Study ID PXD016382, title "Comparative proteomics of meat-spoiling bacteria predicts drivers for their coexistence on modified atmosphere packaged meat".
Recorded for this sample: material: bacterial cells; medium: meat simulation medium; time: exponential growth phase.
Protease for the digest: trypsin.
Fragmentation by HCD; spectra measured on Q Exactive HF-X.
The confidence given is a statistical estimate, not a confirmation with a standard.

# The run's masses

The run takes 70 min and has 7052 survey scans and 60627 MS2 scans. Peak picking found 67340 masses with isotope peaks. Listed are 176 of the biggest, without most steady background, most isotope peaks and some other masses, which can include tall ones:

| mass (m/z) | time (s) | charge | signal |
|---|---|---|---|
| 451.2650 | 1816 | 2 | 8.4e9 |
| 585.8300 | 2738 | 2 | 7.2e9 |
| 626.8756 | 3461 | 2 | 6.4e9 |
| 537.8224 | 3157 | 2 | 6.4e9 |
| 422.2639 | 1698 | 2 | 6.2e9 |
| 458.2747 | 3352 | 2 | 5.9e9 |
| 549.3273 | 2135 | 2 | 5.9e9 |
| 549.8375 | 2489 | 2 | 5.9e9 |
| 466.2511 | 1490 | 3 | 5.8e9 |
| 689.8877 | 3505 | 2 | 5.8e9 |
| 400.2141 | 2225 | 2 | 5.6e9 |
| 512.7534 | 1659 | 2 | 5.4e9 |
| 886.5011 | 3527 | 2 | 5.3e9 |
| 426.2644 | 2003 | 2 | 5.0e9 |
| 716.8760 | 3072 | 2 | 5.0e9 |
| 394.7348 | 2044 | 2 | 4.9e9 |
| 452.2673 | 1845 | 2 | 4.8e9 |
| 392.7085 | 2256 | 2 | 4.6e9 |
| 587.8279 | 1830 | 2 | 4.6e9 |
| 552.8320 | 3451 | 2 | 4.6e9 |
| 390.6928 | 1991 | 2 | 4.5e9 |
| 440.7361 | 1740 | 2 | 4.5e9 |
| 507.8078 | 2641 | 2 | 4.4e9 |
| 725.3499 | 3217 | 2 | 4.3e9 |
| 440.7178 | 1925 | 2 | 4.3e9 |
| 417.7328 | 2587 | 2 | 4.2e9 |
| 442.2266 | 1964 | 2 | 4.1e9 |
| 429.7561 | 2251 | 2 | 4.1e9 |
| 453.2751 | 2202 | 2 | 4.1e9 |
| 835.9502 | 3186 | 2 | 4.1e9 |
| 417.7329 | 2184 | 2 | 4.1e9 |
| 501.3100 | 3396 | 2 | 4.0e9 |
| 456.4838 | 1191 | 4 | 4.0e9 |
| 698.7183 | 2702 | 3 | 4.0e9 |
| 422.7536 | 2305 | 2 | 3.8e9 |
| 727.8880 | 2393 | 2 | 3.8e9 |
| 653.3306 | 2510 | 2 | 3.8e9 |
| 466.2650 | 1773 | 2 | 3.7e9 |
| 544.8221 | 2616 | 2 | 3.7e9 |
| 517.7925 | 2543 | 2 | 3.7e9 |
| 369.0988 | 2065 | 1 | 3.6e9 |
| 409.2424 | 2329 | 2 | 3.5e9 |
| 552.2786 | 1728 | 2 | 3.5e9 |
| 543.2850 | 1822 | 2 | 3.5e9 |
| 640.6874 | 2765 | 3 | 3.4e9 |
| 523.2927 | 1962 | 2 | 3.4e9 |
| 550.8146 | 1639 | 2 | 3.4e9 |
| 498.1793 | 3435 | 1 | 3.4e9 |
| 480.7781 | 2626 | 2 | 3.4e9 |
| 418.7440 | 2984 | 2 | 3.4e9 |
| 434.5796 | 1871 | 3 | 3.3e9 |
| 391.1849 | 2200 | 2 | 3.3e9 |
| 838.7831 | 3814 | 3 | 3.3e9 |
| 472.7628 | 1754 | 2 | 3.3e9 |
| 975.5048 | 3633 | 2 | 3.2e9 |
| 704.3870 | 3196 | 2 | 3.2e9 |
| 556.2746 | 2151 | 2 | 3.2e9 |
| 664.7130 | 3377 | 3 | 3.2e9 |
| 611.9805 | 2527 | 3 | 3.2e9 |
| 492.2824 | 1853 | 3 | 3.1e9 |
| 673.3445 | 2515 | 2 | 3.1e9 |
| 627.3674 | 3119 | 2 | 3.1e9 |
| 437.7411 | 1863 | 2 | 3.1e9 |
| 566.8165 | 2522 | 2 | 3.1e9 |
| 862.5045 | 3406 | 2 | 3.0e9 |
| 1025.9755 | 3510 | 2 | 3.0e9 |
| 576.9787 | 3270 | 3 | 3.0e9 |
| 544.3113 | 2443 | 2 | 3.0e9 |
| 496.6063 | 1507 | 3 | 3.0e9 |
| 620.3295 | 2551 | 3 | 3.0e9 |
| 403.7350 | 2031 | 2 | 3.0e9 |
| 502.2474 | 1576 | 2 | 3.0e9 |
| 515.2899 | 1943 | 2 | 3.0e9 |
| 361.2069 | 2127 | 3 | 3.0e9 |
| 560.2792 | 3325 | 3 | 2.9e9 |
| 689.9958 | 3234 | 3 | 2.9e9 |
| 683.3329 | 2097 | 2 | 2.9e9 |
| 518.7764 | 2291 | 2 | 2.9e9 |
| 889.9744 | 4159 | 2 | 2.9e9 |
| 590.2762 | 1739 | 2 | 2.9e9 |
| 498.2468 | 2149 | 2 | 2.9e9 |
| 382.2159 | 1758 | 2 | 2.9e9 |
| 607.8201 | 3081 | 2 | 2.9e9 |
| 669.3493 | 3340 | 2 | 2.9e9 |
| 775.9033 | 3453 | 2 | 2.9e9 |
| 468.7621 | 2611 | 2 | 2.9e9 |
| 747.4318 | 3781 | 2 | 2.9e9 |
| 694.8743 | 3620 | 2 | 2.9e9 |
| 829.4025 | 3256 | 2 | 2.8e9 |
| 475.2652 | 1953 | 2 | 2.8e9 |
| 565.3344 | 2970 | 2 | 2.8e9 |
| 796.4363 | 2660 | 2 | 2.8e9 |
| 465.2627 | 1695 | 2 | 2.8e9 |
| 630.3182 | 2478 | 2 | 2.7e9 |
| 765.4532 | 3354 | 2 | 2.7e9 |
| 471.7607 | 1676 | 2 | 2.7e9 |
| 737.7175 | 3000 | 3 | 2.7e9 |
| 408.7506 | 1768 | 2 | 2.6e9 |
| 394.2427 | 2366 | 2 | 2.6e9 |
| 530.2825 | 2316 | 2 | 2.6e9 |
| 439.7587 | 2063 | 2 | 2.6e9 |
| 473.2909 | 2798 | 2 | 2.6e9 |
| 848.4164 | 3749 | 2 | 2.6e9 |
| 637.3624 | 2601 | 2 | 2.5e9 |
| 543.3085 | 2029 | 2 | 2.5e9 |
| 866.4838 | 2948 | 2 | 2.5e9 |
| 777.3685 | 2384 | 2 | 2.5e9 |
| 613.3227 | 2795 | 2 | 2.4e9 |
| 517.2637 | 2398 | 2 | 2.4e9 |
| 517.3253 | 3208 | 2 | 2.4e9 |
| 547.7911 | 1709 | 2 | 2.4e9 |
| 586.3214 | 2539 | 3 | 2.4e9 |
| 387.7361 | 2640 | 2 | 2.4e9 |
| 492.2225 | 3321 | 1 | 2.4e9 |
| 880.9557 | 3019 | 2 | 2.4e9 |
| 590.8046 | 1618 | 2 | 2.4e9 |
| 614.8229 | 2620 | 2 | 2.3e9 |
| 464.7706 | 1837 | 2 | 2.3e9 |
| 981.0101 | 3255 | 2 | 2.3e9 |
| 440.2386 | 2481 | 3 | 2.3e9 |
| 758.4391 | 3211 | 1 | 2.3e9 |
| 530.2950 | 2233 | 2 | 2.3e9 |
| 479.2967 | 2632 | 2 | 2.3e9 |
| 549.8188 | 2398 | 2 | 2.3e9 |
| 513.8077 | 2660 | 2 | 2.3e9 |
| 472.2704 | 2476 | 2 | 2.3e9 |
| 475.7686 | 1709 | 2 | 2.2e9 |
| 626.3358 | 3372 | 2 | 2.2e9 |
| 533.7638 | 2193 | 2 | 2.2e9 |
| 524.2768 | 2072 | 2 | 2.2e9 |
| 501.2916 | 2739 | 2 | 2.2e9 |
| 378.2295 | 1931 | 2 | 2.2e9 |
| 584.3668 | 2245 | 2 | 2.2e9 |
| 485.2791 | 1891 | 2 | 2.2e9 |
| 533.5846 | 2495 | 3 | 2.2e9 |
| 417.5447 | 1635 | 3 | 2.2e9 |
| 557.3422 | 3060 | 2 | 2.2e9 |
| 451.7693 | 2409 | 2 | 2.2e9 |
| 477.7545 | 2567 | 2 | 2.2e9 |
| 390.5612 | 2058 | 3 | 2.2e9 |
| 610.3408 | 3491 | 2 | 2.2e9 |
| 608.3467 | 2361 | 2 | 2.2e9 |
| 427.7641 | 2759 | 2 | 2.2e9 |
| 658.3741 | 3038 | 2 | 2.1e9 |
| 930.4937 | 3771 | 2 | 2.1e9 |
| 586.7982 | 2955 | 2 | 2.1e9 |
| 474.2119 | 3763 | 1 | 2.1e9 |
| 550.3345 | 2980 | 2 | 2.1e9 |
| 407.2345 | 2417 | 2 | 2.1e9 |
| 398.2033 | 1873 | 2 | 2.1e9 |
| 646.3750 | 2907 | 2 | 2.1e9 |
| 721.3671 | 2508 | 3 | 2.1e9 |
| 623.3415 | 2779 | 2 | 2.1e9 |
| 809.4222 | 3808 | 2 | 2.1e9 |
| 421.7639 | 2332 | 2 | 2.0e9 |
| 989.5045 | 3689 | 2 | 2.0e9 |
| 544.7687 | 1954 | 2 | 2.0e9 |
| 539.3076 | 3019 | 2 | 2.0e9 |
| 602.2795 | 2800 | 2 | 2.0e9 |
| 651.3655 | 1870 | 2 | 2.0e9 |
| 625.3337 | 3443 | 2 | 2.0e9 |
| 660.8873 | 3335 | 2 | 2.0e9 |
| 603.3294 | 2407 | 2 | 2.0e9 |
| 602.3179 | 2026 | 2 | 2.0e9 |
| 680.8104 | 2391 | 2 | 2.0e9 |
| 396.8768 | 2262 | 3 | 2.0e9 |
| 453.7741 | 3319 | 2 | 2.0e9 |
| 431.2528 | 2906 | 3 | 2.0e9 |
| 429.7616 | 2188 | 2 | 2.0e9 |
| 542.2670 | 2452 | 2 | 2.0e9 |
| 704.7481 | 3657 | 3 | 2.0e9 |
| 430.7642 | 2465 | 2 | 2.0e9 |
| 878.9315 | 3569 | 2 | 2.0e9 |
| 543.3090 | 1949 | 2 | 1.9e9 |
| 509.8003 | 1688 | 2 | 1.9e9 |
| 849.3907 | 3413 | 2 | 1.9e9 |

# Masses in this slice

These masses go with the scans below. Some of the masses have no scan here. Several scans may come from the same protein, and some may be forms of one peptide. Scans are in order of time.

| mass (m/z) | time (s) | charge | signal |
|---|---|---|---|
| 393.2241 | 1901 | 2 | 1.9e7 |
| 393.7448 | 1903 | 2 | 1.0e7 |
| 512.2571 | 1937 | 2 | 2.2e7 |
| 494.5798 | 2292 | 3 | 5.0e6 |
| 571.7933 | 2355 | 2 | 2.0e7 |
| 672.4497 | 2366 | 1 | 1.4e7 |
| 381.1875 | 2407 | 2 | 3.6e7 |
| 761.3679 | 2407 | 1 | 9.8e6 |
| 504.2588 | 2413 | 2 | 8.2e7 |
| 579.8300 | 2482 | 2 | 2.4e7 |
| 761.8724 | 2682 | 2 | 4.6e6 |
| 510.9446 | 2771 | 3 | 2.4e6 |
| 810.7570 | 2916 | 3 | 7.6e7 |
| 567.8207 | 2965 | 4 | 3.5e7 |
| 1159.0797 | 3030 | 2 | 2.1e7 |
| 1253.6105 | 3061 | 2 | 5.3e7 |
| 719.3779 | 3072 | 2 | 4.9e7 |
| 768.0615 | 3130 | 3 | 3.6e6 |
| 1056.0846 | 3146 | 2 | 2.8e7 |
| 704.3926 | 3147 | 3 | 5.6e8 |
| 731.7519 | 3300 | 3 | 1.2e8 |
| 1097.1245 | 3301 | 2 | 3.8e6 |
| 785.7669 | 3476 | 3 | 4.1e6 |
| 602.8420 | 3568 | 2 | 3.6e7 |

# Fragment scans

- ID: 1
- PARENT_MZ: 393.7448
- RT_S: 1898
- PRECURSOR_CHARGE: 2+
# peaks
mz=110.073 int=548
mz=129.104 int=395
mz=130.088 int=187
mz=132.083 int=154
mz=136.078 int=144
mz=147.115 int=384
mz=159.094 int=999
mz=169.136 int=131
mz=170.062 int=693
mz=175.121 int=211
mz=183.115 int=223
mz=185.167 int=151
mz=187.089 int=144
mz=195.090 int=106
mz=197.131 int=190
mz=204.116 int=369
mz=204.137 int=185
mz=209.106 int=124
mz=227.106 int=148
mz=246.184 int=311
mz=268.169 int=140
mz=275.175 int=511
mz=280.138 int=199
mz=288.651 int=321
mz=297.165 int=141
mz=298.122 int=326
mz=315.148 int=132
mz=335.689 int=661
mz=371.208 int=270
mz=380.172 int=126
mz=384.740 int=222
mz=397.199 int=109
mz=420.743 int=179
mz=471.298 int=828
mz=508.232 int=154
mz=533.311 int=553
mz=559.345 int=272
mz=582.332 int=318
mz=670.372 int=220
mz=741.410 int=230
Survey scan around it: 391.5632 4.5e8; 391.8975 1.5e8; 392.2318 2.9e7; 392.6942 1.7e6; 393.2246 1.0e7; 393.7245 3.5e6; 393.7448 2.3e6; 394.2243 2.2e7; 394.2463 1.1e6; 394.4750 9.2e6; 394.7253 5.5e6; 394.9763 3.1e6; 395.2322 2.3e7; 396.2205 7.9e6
Possible identities:
  QVAEIVK, probable, 90%
Protein: Amino acid ABC transporter ATP-binding protein (KII88_03190, A0AB35FYW8)
Peak assignments: {"y1": 147.115, "y2": 246.184, "y5": 559.345, "y1-NH3": 130.088, "prec-H2O^2": 384.740}

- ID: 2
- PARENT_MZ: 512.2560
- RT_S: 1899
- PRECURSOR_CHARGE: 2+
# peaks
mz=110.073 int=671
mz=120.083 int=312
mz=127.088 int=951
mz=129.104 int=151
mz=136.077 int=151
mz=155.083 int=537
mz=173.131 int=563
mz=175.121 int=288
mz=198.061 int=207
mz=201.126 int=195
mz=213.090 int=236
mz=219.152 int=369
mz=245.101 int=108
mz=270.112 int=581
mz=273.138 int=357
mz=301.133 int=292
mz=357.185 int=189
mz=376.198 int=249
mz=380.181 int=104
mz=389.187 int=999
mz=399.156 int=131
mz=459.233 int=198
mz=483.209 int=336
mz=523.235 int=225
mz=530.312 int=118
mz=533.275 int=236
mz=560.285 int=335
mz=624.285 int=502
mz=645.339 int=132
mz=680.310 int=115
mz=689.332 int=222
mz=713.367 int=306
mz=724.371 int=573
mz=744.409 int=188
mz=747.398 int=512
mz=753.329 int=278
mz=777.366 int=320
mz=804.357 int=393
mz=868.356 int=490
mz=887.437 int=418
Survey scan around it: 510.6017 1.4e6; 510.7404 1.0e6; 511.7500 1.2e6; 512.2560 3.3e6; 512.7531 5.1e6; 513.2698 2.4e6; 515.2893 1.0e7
Possible identities:
  VFPM[+15.9949]TAEGR, secure, 99%
Protein: Transcription elongation factor GreA (greA, A0AB35FXM0)
Peak assignments: {"y1": 175.121, "y5": 533.275, "y6": 680.310, "y7": 777.366, "y7^2": 389.187, "y7-CH4SO": 713.367, "y7-CH4SO^2": 357.185, "y7-H2O^2": 380.181, "a2": 219.152, "Imm-F": 120.083}

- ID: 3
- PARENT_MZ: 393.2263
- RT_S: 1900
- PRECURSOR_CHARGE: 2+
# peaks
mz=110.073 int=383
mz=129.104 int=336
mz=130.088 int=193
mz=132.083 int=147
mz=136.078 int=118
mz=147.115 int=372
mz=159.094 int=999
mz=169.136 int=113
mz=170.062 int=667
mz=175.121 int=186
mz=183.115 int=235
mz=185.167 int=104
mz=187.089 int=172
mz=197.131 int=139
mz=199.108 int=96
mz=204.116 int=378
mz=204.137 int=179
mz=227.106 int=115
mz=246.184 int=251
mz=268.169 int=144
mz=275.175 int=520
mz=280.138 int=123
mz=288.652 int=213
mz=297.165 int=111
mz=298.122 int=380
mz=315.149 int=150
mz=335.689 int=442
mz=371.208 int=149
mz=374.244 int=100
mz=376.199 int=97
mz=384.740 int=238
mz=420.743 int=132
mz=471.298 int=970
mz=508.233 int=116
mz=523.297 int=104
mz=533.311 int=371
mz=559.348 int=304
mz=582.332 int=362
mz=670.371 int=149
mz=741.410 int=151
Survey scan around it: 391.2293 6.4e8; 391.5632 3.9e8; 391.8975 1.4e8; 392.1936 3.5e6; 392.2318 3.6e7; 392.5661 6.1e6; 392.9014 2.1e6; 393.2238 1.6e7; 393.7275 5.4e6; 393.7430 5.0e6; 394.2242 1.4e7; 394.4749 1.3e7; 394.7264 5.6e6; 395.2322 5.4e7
Possible identities:
  WQPVAGK, probable, 90%
Protein: Uncharacterized protein (KIJ07_06580, A0ABS7V3T7)
Peak assignments: {"y1": 147.115, "y2": 204.137, "y3": 275.175, "y4": 374.244, "y5": 471.298, "b2": 315.149, "y1-H2O": 129.104, "y1-NH3": 130.088, "y6-NH3": 582.332, "b2-NH3": 298.122, "internal-PV-CO": 169.136, "internal-PV": 197.131, "internal-PVA": 268.169, "Imm-W": 159.094}
Probably mixed in: AGHNQLIVAHGSTLR, 4+, precursor 394.23. Ions: y1 175.121, b5 508.233, y5 533.311, y6 670.371, y7 741.410

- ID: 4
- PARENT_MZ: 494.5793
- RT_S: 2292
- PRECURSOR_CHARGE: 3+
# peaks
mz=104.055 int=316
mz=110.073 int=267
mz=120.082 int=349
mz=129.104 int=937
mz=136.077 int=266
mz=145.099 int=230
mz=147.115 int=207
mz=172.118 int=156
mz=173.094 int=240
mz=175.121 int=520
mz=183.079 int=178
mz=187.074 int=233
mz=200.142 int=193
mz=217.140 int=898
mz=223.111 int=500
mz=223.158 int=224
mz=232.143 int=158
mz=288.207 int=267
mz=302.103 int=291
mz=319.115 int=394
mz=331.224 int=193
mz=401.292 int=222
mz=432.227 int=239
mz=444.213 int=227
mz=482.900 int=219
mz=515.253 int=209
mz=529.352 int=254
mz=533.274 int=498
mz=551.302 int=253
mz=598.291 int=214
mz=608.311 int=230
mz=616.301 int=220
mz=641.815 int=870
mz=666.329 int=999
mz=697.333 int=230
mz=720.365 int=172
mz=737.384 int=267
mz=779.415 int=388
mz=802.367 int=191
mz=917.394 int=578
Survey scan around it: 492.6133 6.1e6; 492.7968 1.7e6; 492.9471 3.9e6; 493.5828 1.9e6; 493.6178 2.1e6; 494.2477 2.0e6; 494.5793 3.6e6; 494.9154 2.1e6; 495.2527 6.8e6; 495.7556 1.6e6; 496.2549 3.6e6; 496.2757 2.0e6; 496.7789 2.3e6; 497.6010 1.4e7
Possible identities:
  SEEKVFPMTAEGR at M+1, probable, 85%
Protein: Transcription elongation factor GreA (greA, A0AB35FXM0)
Peak assignments: {"y1": 175.121, "y2": 232.143, "y4": 432.227, "y5": 533.274, "b6": 720.365, "b11-H2O^2": 616.301, "Imm-M": 104.055, "Imm-F": 120.082}

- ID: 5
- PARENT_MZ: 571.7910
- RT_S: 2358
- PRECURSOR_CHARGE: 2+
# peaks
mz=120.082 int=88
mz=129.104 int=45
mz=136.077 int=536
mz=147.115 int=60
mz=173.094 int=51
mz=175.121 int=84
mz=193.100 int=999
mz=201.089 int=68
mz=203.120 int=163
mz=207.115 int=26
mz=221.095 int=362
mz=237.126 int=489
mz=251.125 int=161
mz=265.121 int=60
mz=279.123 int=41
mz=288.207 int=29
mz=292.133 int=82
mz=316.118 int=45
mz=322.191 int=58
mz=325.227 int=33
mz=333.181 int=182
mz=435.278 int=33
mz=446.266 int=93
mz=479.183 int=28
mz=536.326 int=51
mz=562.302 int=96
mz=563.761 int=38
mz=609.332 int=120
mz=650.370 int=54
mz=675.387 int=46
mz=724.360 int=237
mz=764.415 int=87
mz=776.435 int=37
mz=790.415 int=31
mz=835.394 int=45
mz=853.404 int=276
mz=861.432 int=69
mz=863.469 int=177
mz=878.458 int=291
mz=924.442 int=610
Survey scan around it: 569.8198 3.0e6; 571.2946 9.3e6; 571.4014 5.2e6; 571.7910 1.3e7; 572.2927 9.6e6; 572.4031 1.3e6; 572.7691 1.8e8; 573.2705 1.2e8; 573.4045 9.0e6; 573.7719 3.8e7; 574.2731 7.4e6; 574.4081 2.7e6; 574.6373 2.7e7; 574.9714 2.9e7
Possible identities:
  TYNNNTIFR, secure, 99%
Protein: Amino acid ABC transporter ATP-binding protein (KII88_03190, A0AB35FYW8)
Peak assignments: {"y1": 175.121, "y2": 322.191, "y3": 435.278, "y4": 536.326, "y5": 650.370, "y6": 764.415, "y7": 878.458, "b2": 265.121, "y7-NH3": 861.432, "a2": 237.126, "Imm-F": 120.082, "Imm-Y": 136.077}
Probably mixed in: GYAEDYLGEK, 2+, precursor 572.77. Ions: y1 147.115, b2 221.095, b3 292.133, y3 333.181, y4 446.266, y5 609.332, y6 724.360, y7 853.404, y8 924.442

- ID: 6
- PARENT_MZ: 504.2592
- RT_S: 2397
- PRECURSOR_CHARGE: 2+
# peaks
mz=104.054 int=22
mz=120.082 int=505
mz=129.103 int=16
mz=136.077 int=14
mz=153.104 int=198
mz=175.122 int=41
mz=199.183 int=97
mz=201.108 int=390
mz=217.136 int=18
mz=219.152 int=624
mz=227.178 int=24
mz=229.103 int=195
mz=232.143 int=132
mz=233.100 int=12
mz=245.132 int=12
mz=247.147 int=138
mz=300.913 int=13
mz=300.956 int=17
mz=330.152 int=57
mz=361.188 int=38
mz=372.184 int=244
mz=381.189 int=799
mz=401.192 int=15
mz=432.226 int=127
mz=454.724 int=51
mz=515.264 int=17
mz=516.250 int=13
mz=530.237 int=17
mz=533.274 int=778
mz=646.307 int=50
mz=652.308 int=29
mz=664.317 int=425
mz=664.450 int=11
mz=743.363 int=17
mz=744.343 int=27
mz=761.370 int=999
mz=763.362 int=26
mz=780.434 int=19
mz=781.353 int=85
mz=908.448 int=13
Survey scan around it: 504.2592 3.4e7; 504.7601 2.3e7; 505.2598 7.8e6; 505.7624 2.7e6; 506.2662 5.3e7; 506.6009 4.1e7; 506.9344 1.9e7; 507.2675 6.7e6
Against scan 2, the neutral mass is about 15.99 Da lighter. Shared peaks include that scan's y1 and y5. Shifted by that mass, divided by the ion's charge: that scan's y6 to 664.317, y7 to 761.370, y7^2 to 381.189.
Possible identities:
  VFPMTAEGR, secure, 99%
Protein: Transcription elongation factor GreA (greA, A0AB35FXM0)
Peak assignments: {"y1": 175.122, "y2": 232.143, "y3": 361.188, "y4": 432.226, "y5": 533.274, "y6": 664.317, "y7": 761.370, "y7^2": 381.189, "y8": 908.448, "y8^2": 454.724, "b2": 247.147, "y5-H2O": 515.264, "y5-NH3": 516.250, "y6-H2O": 646.307, "y7-H2O": 743.363, "y7-NH3": 744.343, "y7-H2O^2": 372.184, "a2": 219.152, "internal-PM-CO": 201.108, "internal-FP-CO": 217.136, "internal-PM": 229.103, "internal-MT": 233.100, "internal-FP": 245.132, "internal-PMT": 330.152, "internal-PMTA": 401.192, "internal-PMTAE": 530.237, "Imm-M": 104.054, "Imm-F": 120.082}

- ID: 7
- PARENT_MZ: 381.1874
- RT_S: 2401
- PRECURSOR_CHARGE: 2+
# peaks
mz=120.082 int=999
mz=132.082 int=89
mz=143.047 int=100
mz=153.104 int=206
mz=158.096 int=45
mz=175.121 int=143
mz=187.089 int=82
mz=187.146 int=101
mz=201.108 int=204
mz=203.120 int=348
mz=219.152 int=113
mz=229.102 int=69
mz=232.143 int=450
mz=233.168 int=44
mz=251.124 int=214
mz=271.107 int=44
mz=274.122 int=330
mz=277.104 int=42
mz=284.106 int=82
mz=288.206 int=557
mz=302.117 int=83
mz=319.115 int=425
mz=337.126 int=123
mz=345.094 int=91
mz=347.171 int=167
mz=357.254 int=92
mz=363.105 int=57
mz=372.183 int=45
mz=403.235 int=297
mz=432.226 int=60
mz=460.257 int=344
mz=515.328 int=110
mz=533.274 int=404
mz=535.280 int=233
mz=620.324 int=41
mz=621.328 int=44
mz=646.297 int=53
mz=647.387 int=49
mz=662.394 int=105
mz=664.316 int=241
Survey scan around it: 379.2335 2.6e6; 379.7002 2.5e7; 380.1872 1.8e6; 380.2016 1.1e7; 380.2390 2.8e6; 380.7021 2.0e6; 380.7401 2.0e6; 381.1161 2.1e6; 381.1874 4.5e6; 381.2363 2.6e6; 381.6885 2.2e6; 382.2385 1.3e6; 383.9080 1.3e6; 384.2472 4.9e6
Relative to scan 6, this peptide measures about 246.14 Da lighter. Recurring here: that scan's y1, y2, y4, y5 and y6.
Possible identities:
  PMTAEGR, secure, 99%
Protein: Transcription elongation factor GreA (greA, A0AB35FXM0)
Peak assignments: {"y1": 175.121, "y2": 232.143, "y4": 432.226, "y5": 533.274, "y6": 664.316, "b2": 229.102, "y1-NH3": 158.096, "a2": 201.108, "prec-H2O^2": 372.183}

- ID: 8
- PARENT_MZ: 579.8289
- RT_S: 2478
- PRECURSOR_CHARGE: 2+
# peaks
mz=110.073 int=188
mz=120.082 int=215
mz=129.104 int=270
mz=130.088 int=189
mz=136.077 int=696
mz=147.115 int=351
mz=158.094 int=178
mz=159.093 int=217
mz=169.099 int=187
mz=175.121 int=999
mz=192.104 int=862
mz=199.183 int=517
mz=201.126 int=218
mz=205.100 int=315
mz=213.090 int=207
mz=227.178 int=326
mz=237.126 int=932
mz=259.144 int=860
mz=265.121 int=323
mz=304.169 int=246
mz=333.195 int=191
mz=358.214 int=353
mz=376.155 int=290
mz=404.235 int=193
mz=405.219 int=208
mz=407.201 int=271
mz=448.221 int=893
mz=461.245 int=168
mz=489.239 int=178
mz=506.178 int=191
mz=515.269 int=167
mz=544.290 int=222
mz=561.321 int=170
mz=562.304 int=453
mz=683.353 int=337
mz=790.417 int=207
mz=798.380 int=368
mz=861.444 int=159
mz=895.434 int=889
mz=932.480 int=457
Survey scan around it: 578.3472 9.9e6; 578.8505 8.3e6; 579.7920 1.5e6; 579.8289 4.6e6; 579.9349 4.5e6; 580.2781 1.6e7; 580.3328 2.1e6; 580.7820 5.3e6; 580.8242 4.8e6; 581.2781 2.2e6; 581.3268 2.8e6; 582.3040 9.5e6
Possible identities:
  ILAGLETADAGK, probable, 90%
Protein: Amino acid ABC transporter ATP-binding protein (KII88_03190, A0AB35FYW8)
Peak assignments: {"y1": 147.115, "y9": 861.444, "y10": 932.480, "b2": 227.178, "y1-H2O": 129.104, "y1-NH3": 130.088, "a2": 199.183}

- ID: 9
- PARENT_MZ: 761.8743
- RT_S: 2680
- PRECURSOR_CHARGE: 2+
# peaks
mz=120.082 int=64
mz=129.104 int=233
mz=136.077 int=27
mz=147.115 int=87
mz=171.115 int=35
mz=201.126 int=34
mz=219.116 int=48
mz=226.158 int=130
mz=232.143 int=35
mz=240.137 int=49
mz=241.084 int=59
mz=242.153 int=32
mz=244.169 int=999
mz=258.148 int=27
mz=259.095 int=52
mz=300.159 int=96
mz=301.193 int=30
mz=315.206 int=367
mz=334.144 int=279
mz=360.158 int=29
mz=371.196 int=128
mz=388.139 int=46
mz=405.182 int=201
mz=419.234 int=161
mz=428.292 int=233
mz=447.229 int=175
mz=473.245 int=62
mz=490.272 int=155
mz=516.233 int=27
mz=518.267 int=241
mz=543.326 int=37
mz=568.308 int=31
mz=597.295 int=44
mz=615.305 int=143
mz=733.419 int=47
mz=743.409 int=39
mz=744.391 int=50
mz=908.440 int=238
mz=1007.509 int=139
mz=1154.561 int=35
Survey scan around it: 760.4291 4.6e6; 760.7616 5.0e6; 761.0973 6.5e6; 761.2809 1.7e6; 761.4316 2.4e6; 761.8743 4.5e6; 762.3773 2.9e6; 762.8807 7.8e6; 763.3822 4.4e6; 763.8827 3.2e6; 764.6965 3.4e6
Possible identities:
  [+42.0106]-SEEKVFPMTAEGR, probable, 90%
Protein: Transcription elongation factor GreA (greA, A0AB35FXM0)
Peak assignments: {"y2": 232.143, "y8": 908.440, "y9": 1007.509, "y10^2": 568.308, "b2": 259.095, "b3": 388.139, "b4": 516.233, "b5": 615.305, "b2-H2O": 241.084, "b5-H2O": 597.295, "Imm-F": 120.082}

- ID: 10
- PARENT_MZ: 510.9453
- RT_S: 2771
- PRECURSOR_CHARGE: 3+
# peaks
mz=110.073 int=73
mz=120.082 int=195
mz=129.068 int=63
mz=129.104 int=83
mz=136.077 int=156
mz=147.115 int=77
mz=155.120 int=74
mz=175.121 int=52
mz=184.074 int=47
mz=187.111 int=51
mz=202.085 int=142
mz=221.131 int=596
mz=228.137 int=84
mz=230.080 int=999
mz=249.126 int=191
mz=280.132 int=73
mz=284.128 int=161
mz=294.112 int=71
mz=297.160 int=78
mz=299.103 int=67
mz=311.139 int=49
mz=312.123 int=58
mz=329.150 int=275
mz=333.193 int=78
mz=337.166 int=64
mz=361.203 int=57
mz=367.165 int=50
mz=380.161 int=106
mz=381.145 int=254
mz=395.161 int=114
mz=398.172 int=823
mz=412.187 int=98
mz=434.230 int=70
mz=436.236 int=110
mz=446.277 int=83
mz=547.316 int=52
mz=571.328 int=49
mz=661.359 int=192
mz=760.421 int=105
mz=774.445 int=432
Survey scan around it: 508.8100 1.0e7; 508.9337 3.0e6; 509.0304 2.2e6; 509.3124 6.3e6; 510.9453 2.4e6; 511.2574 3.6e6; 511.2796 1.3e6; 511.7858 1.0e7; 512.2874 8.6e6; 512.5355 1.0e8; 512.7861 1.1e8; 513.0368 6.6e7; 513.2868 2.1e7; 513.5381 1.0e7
Possible identities: unidentified

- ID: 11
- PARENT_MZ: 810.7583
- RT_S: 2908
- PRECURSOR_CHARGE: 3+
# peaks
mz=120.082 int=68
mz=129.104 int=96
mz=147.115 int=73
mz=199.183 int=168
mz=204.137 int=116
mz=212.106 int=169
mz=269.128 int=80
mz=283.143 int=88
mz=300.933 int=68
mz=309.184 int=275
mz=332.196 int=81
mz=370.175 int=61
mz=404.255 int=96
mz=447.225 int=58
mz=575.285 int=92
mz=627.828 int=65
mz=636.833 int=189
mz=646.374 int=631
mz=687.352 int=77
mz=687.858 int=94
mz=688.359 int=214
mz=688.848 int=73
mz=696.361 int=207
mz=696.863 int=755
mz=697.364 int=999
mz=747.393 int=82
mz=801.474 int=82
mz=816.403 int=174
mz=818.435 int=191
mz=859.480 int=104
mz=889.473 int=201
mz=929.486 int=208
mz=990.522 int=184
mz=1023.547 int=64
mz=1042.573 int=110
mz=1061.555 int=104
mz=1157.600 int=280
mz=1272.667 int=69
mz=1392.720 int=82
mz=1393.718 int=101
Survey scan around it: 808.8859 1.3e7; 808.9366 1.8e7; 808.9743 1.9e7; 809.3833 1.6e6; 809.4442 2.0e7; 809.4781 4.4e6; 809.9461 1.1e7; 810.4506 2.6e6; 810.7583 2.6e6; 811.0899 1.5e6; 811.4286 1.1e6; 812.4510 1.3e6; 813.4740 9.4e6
Possible identities:
  KMIENAEIIDPNATAADEVSLGK at M+1, secure, 99%
Protein: Transcription elongation factor GreA (greA, A0AB35FXM0)
Peak assignments: {"y1": 147.115, "y2": 204.137, "y4": 404.255, "y7": 747.393, "y8": 818.435, "y9": 889.473, "y10": 990.522, "y11": 1061.555, "y13": 1272.667, "y13^2": 636.833, "b6": 687.352, "b7": 816.403, "b8": 929.486, "b9": 1042.573, "b10": 1157.600, "b11^2": 627.828, "y1-H2O": 129.104, "internal-PNA": 283.143, "b6+i": 688.359}

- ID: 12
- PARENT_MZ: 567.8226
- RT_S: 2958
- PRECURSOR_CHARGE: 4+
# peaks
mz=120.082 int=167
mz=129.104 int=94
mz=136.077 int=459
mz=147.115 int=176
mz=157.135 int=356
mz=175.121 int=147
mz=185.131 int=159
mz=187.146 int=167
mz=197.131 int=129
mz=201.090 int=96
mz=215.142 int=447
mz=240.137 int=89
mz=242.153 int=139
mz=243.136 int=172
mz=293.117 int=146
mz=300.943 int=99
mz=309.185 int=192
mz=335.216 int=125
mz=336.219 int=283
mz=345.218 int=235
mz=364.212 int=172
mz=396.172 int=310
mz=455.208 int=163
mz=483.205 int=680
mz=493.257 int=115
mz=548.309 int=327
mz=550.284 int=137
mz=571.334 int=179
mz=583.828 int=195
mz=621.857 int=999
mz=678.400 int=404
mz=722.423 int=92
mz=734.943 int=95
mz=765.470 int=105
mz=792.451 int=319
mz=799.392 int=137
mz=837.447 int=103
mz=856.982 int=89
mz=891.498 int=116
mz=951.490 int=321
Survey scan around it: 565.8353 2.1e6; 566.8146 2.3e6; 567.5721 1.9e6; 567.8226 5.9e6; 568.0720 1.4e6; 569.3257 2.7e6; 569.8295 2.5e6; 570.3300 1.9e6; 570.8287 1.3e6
Possible identities:
  LQAELEDLITNQRPEITKR at M+1, probable, 90%
Protein: Transcription elongation factor GreA (greA, A0AB35FXM0)
Peak assignments: {"y1": 175.121, "y9^2": 571.334, "y10^2": 621.857, "y11^2": 678.400, "y12^2": 734.943, "y13^2": 792.451, "y14^2": 856.982, "b2": 242.153, "b7": 799.392}

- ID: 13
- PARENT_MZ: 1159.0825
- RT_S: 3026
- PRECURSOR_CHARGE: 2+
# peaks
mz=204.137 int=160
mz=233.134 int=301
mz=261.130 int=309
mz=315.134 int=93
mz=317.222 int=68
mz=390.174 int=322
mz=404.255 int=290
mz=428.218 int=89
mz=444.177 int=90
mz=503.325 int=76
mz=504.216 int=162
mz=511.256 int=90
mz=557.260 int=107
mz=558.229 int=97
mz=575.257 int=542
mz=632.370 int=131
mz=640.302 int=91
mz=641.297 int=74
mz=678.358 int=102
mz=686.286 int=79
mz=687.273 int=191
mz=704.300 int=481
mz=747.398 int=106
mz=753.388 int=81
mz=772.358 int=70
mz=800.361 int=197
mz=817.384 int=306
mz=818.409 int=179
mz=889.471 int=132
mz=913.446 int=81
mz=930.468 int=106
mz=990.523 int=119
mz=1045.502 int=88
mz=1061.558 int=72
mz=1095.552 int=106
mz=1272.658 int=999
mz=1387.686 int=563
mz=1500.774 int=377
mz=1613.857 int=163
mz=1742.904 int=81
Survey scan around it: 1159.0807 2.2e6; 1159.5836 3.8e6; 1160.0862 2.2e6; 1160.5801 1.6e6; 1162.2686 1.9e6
Possible identities:
  M[+15.9949]IENAEIIDPNATAADEVSLGK, secure, 99%
Protein: Transcription elongation factor GreA (greA, A0AB35FXM0)
Peak assignments: {"y2": 204.137, "y3": 317.222, "y4": 404.255, "y5": 503.325, "y6": 632.370, "y7": 747.398, "y9": 889.471, "y10": 990.523, "y11": 1061.558, "y13": 1272.658, "y14": 1387.686, "y15": 1500.774, "y16": 1613.857, "y17": 1742.904, "b2": 261.130, "b3": 390.174, "b4": 504.216, "b5": 575.257, "b6": 704.300, "b7": 817.384, "b8": 930.468, "b9": 1045.502, "b5-CH4SO": 511.256, "b5-NH3": 558.229, "b6-CH4SO": 640.302, "b6-H2O": 686.286, "b6-NH3": 687.273, "b7-CH4SO": 753.388, "b7-NH3": 800.361, "b8-NH3": 913.446, "a2": 233.134, "internal-ENA": 315.134, "internal-IENA": 428.218, "internal-ENAE": 444.177}

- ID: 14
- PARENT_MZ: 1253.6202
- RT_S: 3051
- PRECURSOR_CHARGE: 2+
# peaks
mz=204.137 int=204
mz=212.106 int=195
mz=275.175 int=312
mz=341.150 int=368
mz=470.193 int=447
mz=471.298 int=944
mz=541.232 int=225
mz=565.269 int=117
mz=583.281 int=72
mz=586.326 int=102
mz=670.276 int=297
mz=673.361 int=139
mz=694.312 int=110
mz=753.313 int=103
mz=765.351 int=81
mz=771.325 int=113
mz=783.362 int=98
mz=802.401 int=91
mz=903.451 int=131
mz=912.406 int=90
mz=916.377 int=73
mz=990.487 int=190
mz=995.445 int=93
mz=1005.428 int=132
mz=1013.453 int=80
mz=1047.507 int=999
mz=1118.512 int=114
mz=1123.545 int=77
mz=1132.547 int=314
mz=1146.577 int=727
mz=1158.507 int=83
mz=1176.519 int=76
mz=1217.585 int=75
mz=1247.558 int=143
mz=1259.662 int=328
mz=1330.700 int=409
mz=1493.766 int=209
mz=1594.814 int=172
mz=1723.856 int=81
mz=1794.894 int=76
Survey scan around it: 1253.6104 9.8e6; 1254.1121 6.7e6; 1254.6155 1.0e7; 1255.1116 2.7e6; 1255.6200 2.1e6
Possible identities:
  ELPNEEAETYAIVGSTESDPVAGK, probable, 90%
Protein: Transcription elongation factor GreA (greA, A0AB35FXM0)
Peak assignments: {"y2": 204.137, "y3": 275.175, "y5": 471.298, "y6": 586.326, "y7": 673.361, "y8": 802.401, "y9": 903.451, "y10": 990.487, "y11": 1047.507, "y12": 1146.577, "y13": 1259.662, "y14": 1330.700, "y15": 1493.766, "y16": 1594.814, "y17": 1723.856, "y18": 1794.894, "y22^2": 1132.547, "b5": 583.281, "b7": 783.362, "b8": 912.406, "b9": 1013.453, "b10": 1176.519, "b11": 1247.558, "y22-H2O^2": 1123.545, "b5-H2O": 565.269, "b6-H2O": 694.312, "b7-H2O": 765.351, "b9-H2O": 995.445, "b10-H2O": 1158.507, "internal-PN": 212.106, "internal-PNE": 341.150, "internal-PNEE": 470.193, "internal-PNEEA": 541.232, "internal-PNEEAE": 670.276}

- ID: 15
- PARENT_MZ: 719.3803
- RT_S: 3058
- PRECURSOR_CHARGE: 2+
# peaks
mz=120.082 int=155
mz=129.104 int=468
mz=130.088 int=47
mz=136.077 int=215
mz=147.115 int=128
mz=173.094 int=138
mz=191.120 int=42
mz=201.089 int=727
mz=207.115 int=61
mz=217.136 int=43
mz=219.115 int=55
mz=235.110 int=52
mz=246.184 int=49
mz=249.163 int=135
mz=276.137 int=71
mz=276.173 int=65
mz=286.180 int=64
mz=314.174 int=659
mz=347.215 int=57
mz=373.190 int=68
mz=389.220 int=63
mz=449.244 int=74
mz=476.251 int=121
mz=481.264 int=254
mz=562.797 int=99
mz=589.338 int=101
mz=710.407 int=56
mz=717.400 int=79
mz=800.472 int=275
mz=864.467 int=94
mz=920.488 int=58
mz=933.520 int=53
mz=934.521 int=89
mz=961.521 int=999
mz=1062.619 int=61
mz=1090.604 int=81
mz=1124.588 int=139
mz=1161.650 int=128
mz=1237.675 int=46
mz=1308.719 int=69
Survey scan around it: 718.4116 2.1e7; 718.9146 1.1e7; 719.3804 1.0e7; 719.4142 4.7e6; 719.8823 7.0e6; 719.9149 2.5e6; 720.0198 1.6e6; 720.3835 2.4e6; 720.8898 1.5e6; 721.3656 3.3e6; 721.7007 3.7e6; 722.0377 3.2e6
Possible identities:
  AELYPFQLSGGQK, secure, 99%
Protein: Amino acid ABC transporter ATP-binding protein (KII88_03190, A0AB35FYW8)
Peak assignments: {"y1": 147.115, "y4": 389.220, "y5": 476.251, "y6": 589.338, "y7": 717.400, "y8": 864.467, "y9": 961.521, "y9^2": 481.264, "y10": 1124.588, "y10^2": 562.797, "y11": 1237.675, "b2": 201.089, "b3": 314.174, "y1-H2O": 129.104, "y1-NH3": 130.088, "a2": 173.094, "a3": 286.180, "internal-FQ": 276.137, "internal-PFQ": 373.190, "Imm-F": 120.082, "Imm-Y": 136.077}

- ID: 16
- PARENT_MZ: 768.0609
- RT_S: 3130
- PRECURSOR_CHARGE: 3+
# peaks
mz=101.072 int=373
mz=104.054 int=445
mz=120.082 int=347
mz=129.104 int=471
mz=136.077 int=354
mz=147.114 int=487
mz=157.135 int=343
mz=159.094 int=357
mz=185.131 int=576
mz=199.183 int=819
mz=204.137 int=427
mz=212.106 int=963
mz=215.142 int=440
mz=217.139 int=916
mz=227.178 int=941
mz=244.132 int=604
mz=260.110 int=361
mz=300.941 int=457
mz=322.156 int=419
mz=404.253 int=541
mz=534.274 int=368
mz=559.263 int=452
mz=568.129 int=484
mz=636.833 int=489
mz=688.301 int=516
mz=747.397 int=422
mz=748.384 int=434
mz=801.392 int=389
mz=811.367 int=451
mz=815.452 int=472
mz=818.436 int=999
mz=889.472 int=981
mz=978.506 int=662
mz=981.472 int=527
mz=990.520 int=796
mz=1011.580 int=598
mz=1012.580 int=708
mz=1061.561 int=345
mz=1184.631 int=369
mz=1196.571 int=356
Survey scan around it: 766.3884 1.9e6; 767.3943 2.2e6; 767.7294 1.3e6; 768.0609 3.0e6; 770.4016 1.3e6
Possible identities:
  MIENAEIIDPNATAADEVSLGK at M+1, secure, 99%
Protein: Transcription elongation factor GreA (greA, A0AB35FXM0)
Peak assignments: {"y1": 147.114, "y2": 204.137, "y4": 404.253, "y7": 747.397, "y8": 818.436, "y9": 889.472, "y10": 990.520, "y11": 1061.561, "y13^2": 636.833, "b5": 559.263, "b6": 688.301, "b7": 801.392, "y1-H2O": 129.104, "a2": 217.139, "internal-ATA": 244.132, "Imm-M": 104.054}

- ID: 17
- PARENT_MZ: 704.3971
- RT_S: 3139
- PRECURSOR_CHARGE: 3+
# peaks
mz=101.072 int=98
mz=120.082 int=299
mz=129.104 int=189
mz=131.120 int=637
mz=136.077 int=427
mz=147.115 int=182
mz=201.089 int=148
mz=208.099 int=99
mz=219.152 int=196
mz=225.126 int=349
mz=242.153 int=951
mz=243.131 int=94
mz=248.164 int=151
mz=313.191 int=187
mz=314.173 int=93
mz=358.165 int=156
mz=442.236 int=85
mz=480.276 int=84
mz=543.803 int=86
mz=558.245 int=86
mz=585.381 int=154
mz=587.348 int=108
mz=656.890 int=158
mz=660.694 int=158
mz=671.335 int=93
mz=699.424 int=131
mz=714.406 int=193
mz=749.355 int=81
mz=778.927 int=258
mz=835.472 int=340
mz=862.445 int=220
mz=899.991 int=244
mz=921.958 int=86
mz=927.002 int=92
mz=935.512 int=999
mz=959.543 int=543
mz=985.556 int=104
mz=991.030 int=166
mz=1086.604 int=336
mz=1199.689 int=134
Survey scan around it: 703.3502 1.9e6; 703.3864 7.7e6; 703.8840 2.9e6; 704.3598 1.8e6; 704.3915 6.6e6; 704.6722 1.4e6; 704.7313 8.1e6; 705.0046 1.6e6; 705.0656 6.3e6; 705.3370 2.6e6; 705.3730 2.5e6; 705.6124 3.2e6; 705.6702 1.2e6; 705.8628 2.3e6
Possible identities:
  LQAELEDLITNQRPEITK, probable, 90%
Protein: Transcription elongation factor GreA (greA, A0AB35FXM0)
Peak assignments: {"y1": 147.115, "y2": 248.164, "y5": 587.348, "y8": 985.556, "y9": 1086.604, "y9^2": 543.803, "y10": 1199.689, "y11^2": 656.890, "y12^2": 714.406, "y13^2": 778.927, "y14^2": 835.472, "y15^2": 899.991, "y16^2": 935.512, "b2": 242.153, "b3": 313.191, "b4": 442.236, "y1-H2O": 129.104, "y16-NH3^2": 927.002, "y17-NH3^2": 991.030, "b2-NH3": 225.126, "internal-AE": 201.089, "internal-AEL": 314.173, "internal-LED": 358.165, "Imm-Q": 101.072}

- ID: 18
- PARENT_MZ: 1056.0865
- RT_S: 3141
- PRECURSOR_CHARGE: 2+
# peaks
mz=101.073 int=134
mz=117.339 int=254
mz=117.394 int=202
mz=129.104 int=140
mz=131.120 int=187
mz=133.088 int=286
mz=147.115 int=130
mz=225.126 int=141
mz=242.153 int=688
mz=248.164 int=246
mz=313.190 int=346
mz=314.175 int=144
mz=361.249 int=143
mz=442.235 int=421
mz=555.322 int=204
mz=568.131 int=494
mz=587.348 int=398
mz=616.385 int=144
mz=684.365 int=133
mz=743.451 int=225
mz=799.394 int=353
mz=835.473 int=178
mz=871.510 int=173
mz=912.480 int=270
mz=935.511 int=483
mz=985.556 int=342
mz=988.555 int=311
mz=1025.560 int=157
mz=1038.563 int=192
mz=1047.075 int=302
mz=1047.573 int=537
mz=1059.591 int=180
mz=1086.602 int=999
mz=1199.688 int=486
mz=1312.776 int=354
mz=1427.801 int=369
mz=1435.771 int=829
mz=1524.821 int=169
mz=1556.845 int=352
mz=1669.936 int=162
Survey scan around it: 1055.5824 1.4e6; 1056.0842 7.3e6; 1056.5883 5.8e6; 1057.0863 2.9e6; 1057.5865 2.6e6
Same neutral mass as scan 17, at another charge and at about the same time. Shared peaks include scan 17's y1, y2, y5, y8, y9, y10, y14^2 and y16^2.
Possible identities:
  LQAELEDLITNQRPEITK, secure, 99%
Protein: Transcription elongation factor GreA (greA, A0AB35FXM0)
Peak assignments: {"y1": 147.115, "y2": 248.164, "y3": 361.249, "y5": 587.348, "y6": 743.451, "y7": 871.510, "y8": 985.556, "y9": 1086.602, "y10": 1199.688, "y11": 1312.776, "y12": 1427.801, "y13": 1556.845, "y14": 1669.936, "y14^2": 835.473, "y16^2": 935.511, "b2": 242.153, "b3": 313.190, "b4": 442.235, "b5": 555.322, "b6": 684.365, "b7": 799.394, "b8": 912.480, "b9": 1025.560, "b13": 1524.821, "y1-H2O": 129.104, "b2-NH3": 225.126, "prec-H2O^2": 1047.075, "prec-NH3^2": 1047.573, "internal-AEL": 314.175, "Imm-Q": 101.073}

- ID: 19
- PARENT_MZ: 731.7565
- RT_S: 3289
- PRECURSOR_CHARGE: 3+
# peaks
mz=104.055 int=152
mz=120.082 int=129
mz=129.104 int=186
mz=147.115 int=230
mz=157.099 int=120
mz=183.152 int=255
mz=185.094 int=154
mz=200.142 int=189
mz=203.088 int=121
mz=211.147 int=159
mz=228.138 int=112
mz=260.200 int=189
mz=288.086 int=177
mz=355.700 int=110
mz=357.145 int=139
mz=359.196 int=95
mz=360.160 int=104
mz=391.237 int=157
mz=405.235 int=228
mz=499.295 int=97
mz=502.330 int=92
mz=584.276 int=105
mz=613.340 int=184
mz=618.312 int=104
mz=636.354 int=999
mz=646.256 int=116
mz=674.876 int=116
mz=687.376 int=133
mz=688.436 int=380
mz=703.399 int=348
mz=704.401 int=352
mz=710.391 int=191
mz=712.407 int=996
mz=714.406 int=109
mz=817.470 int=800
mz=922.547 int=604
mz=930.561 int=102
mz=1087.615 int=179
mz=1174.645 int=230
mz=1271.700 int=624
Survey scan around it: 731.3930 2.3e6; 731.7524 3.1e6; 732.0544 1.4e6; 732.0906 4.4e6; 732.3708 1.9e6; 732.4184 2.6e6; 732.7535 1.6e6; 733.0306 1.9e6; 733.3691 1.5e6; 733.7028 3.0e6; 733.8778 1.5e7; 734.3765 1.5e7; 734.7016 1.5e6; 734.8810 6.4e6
Possible identities:
  VGDKVNVPLPSGDNISVEILK, probable, 90%
Protein: Transcription elongation factor GreA (greA, A0AB35FXM0)
Peak assignments: {"y1": 147.115, "y2": 260.200, "y4": 502.330, "y6": 688.436, "y10": 1087.615, "y11": 1174.645, "y12": 1271.700, "y12^2": 636.354, "b2": 157.099, "b5": 499.295, "b6": 613.340, "b7": 712.407, "b8^2": 405.235, "b9": 922.547, "a2": 129.104, "internal-PL-CO": 183.152, "internal-PS": 185.094, "internal-NI-CO": 200.142, "internal-PL": 211.147, "internal-NI": 228.138, "internal-PSGD": 357.145, "internal-PSGDNI": 584.276}

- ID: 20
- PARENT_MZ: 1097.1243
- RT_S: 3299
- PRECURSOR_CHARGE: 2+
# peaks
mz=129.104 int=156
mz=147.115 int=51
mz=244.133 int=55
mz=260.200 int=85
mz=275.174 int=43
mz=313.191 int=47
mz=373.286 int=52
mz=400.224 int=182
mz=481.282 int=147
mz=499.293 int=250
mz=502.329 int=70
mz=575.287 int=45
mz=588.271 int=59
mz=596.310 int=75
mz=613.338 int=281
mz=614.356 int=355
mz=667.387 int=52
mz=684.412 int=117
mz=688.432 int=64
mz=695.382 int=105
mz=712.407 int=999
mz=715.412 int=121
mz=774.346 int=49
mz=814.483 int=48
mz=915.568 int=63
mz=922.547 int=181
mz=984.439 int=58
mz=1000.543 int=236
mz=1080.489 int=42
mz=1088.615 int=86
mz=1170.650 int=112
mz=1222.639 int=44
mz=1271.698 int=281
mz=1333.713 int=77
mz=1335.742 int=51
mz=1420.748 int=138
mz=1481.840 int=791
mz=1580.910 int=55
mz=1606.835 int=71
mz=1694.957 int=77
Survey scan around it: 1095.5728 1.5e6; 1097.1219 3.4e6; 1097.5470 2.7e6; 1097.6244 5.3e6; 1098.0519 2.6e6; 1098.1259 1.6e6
Same neutral mass as scan 19, at another charge and at about the same time. The peaks in common include scan 19's b6, b7, b9, y1, y2, y4, y6 and y12.
Possible identities:
  VGDKVNVPLPSGDNISVEILK, secure, 99%
Protein: Transcription elongation factor GreA (greA, A0AB35FXM0)
Peak assignments: {"y1": 147.115, "y2": 260.200, "y3": 373.286, "y4": 502.329, "y6": 688.432, "y8": 915.568, "y12": 1271.698, "y14": 1481.840, "y15": 1580.910, "y16": 1694.957, "b4": 400.224, "b5": 499.293, "b6": 613.338, "b7": 712.407, "b9": 922.547, "b5-H2O": 481.282, "b6-NH3": 596.310, "b7-NH3": 695.382, "a2": 129.104, "a3": 244.133, "a7": 684.412, "prec-NH3^2": 1088.615, "internal-VNV": 313.191}
Probably mixed in: GAVSDSAWSYAVGEVTPEIQK, 2+, precursor 1097.55. Ions: y2 275.174, b7 588.271, y5 614.356, y6 715.412, b8 774.346, y9 1000.543, y11 1170.650, y12 1333.713, y13 1420.748, y14 1606.835

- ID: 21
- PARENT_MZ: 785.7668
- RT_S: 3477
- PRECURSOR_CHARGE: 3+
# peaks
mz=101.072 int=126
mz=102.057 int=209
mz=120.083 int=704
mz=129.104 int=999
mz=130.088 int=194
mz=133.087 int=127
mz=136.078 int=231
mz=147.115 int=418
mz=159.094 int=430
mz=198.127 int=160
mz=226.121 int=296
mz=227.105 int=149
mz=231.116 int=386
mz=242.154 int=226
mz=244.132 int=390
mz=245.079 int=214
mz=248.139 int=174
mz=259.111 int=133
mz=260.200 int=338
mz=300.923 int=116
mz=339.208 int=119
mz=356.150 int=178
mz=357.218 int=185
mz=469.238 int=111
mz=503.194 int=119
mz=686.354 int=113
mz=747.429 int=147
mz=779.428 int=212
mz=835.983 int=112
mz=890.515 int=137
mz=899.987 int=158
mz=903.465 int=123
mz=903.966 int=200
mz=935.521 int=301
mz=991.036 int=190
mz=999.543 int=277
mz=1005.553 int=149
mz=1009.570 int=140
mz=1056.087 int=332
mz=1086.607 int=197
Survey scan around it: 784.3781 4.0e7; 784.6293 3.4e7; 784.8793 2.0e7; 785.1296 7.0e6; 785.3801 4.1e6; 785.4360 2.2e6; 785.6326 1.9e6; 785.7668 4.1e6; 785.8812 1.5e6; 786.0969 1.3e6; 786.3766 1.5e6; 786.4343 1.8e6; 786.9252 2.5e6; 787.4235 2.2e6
Possible identities:
  N[+0.9840]KLQAELEDLITNQRPEITK at M+1, probable, 90%
Protein: Transcription elongation factor GreA (greA, A0AB35FXM0)
Peak assignments: {"y1": 147.115, "y9": 1086.607, "y15^2": 899.987, "y17^2": 999.543, "y18^2": 1056.087, "b2": 244.132, "b3": 357.218, "y1-H2O": 129.104, "y1-NH3": 130.088, "y17-NH3^2": 991.036, "b2-H2O": 226.121, "b2-NH3": 227.105, "b3-H2O": 339.208, "prec-H2O^3": 779.428, "Imm-Q": 101.072, "Imm-E": 102.057}

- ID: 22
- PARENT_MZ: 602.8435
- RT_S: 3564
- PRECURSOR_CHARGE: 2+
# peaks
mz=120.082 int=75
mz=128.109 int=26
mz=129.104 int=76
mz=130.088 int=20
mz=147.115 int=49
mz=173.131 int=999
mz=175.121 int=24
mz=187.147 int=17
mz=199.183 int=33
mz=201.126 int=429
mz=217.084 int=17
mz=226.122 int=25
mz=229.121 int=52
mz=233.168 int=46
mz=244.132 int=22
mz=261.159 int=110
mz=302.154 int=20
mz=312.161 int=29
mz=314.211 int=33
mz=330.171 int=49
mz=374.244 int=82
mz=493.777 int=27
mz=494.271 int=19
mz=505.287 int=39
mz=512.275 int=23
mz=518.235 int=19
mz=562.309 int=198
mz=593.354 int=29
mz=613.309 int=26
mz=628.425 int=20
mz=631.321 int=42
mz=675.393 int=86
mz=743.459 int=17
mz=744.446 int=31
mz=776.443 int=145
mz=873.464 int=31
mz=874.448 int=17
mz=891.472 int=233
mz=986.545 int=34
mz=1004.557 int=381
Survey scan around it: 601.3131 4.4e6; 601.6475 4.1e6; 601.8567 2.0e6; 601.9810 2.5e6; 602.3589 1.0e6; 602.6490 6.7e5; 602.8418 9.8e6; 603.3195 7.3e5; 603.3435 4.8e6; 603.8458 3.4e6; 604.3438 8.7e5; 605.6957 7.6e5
Possible identities:
  SILDTLGMLNK, secure, 99%
Protein: Amino acid ABC transporter ATP-binding protein (KII88_03190, A0AB35FYW8)
Peak assignments: {"y1": 147.115, "y2": 261.159, "y3": 374.244, "y4": 505.287, "y5": 562.309, "y6": 675.393, "y7": 776.443, "y8": 891.472, "y9": 1004.557, "b2": 201.126, "b3": 314.211, "y1-H2O": 129.104, "y1-NH3": 130.088, "y2-NH3": 244.132, "y8-H2O": 873.464, "y8-NH3": 874.448, "y9-H2O": 986.545, "y9-H2O^2": 493.777, "y9-NH3^2": 494.271, "b5-H2O": 512.275, "a2": 173.131, "internal-DT": 217.084, "internal-LD": 229.121, "internal-LDT-H2O": 312.161, "internal-LDT": 330.171}

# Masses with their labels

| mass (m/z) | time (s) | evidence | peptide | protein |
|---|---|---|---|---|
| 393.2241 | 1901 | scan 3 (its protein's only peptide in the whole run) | WQPVAGK | Uncharacterized protein (A0ABS7V3T7) (rests on one peptide) |
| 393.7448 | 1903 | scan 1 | QVAEIVK | Amino acid ABC transporter ATP-binding protein (A0AB35FYW8) |
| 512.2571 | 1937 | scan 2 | VFPM[+15.9949]TAEGR | greA |
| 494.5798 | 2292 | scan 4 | SEEKVFPMTAEGR at M+1 | greA |
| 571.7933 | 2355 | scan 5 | TYNNNTIFR | Amino acid ABC transporter ATP-binding protein (A0AB35FYW8) |
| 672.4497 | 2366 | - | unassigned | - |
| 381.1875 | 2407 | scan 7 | PMTAEGR | greA |
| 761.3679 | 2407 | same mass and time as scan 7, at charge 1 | PMTAEGR | greA |
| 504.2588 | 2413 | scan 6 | VFPMTAEGR | greA |
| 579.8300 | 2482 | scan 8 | ILAGLETADAGK | Amino acid ABC transporter ATP-binding protein (A0AB35FYW8) |
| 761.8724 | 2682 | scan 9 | [+42.0106]-SEEKVFPMTAEGR | greA |
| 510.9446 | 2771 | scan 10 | unassigned | - |
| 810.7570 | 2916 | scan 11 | KMIENAEIIDPNATAADEVSLGK at M+1 | greA |
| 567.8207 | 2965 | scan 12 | LQAELEDLITNQRPEITKR at M+1 | greA |
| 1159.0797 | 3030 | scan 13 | M[+15.9949]IENAEIIDPNATAADEVSLGK | greA |
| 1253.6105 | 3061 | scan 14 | ELPNEEAETYAIVGSTESDPVAGK | greA |
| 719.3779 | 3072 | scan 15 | AELYPFQLSGGQK | Amino acid ABC transporter ATP-binding protein (A0AB35FYW8) |
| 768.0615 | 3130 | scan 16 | MIENAEIIDPNATAADEVSLGK at M+1 | greA |
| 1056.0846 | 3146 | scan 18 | LQAELEDLITNQRPEITK | greA |
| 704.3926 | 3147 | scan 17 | LQAELEDLITNQRPEITK | greA |
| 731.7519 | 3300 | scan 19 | VGDKVNVPLPSGDNISVEILK | greA |
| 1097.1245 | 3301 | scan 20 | VGDKVNVPLPSGDNISVEILK | greA |
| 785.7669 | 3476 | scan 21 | N[+0.9840]KLQAELEDLITNQRPEITK at M+1 | greA |
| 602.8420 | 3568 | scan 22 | SILDTLGMLNK | Amino acid ABC transporter ATP-binding protein (A0AB35FYW8) |

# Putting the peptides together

- Scans 1, 5, 8, 15 and 22: 5 peptides of Amino acid ABC transporter ATP-binding protein (KII88_03190, A0AB35FYW8). These scans cover residues 10-18, 46-57, 116-139 and 171-177 of its 212 residues.
- Scans 2, 4, 6, 7, 9, 11, 12, 13, 14, 16, 17, 18, 19, 20 and 21: 10 peptides of Transcription elongation factor GreA (greA, A0AB35FXM0). These scans cover residues 2-35, 70-92, 98-121 and 137-157 of its 160 residues.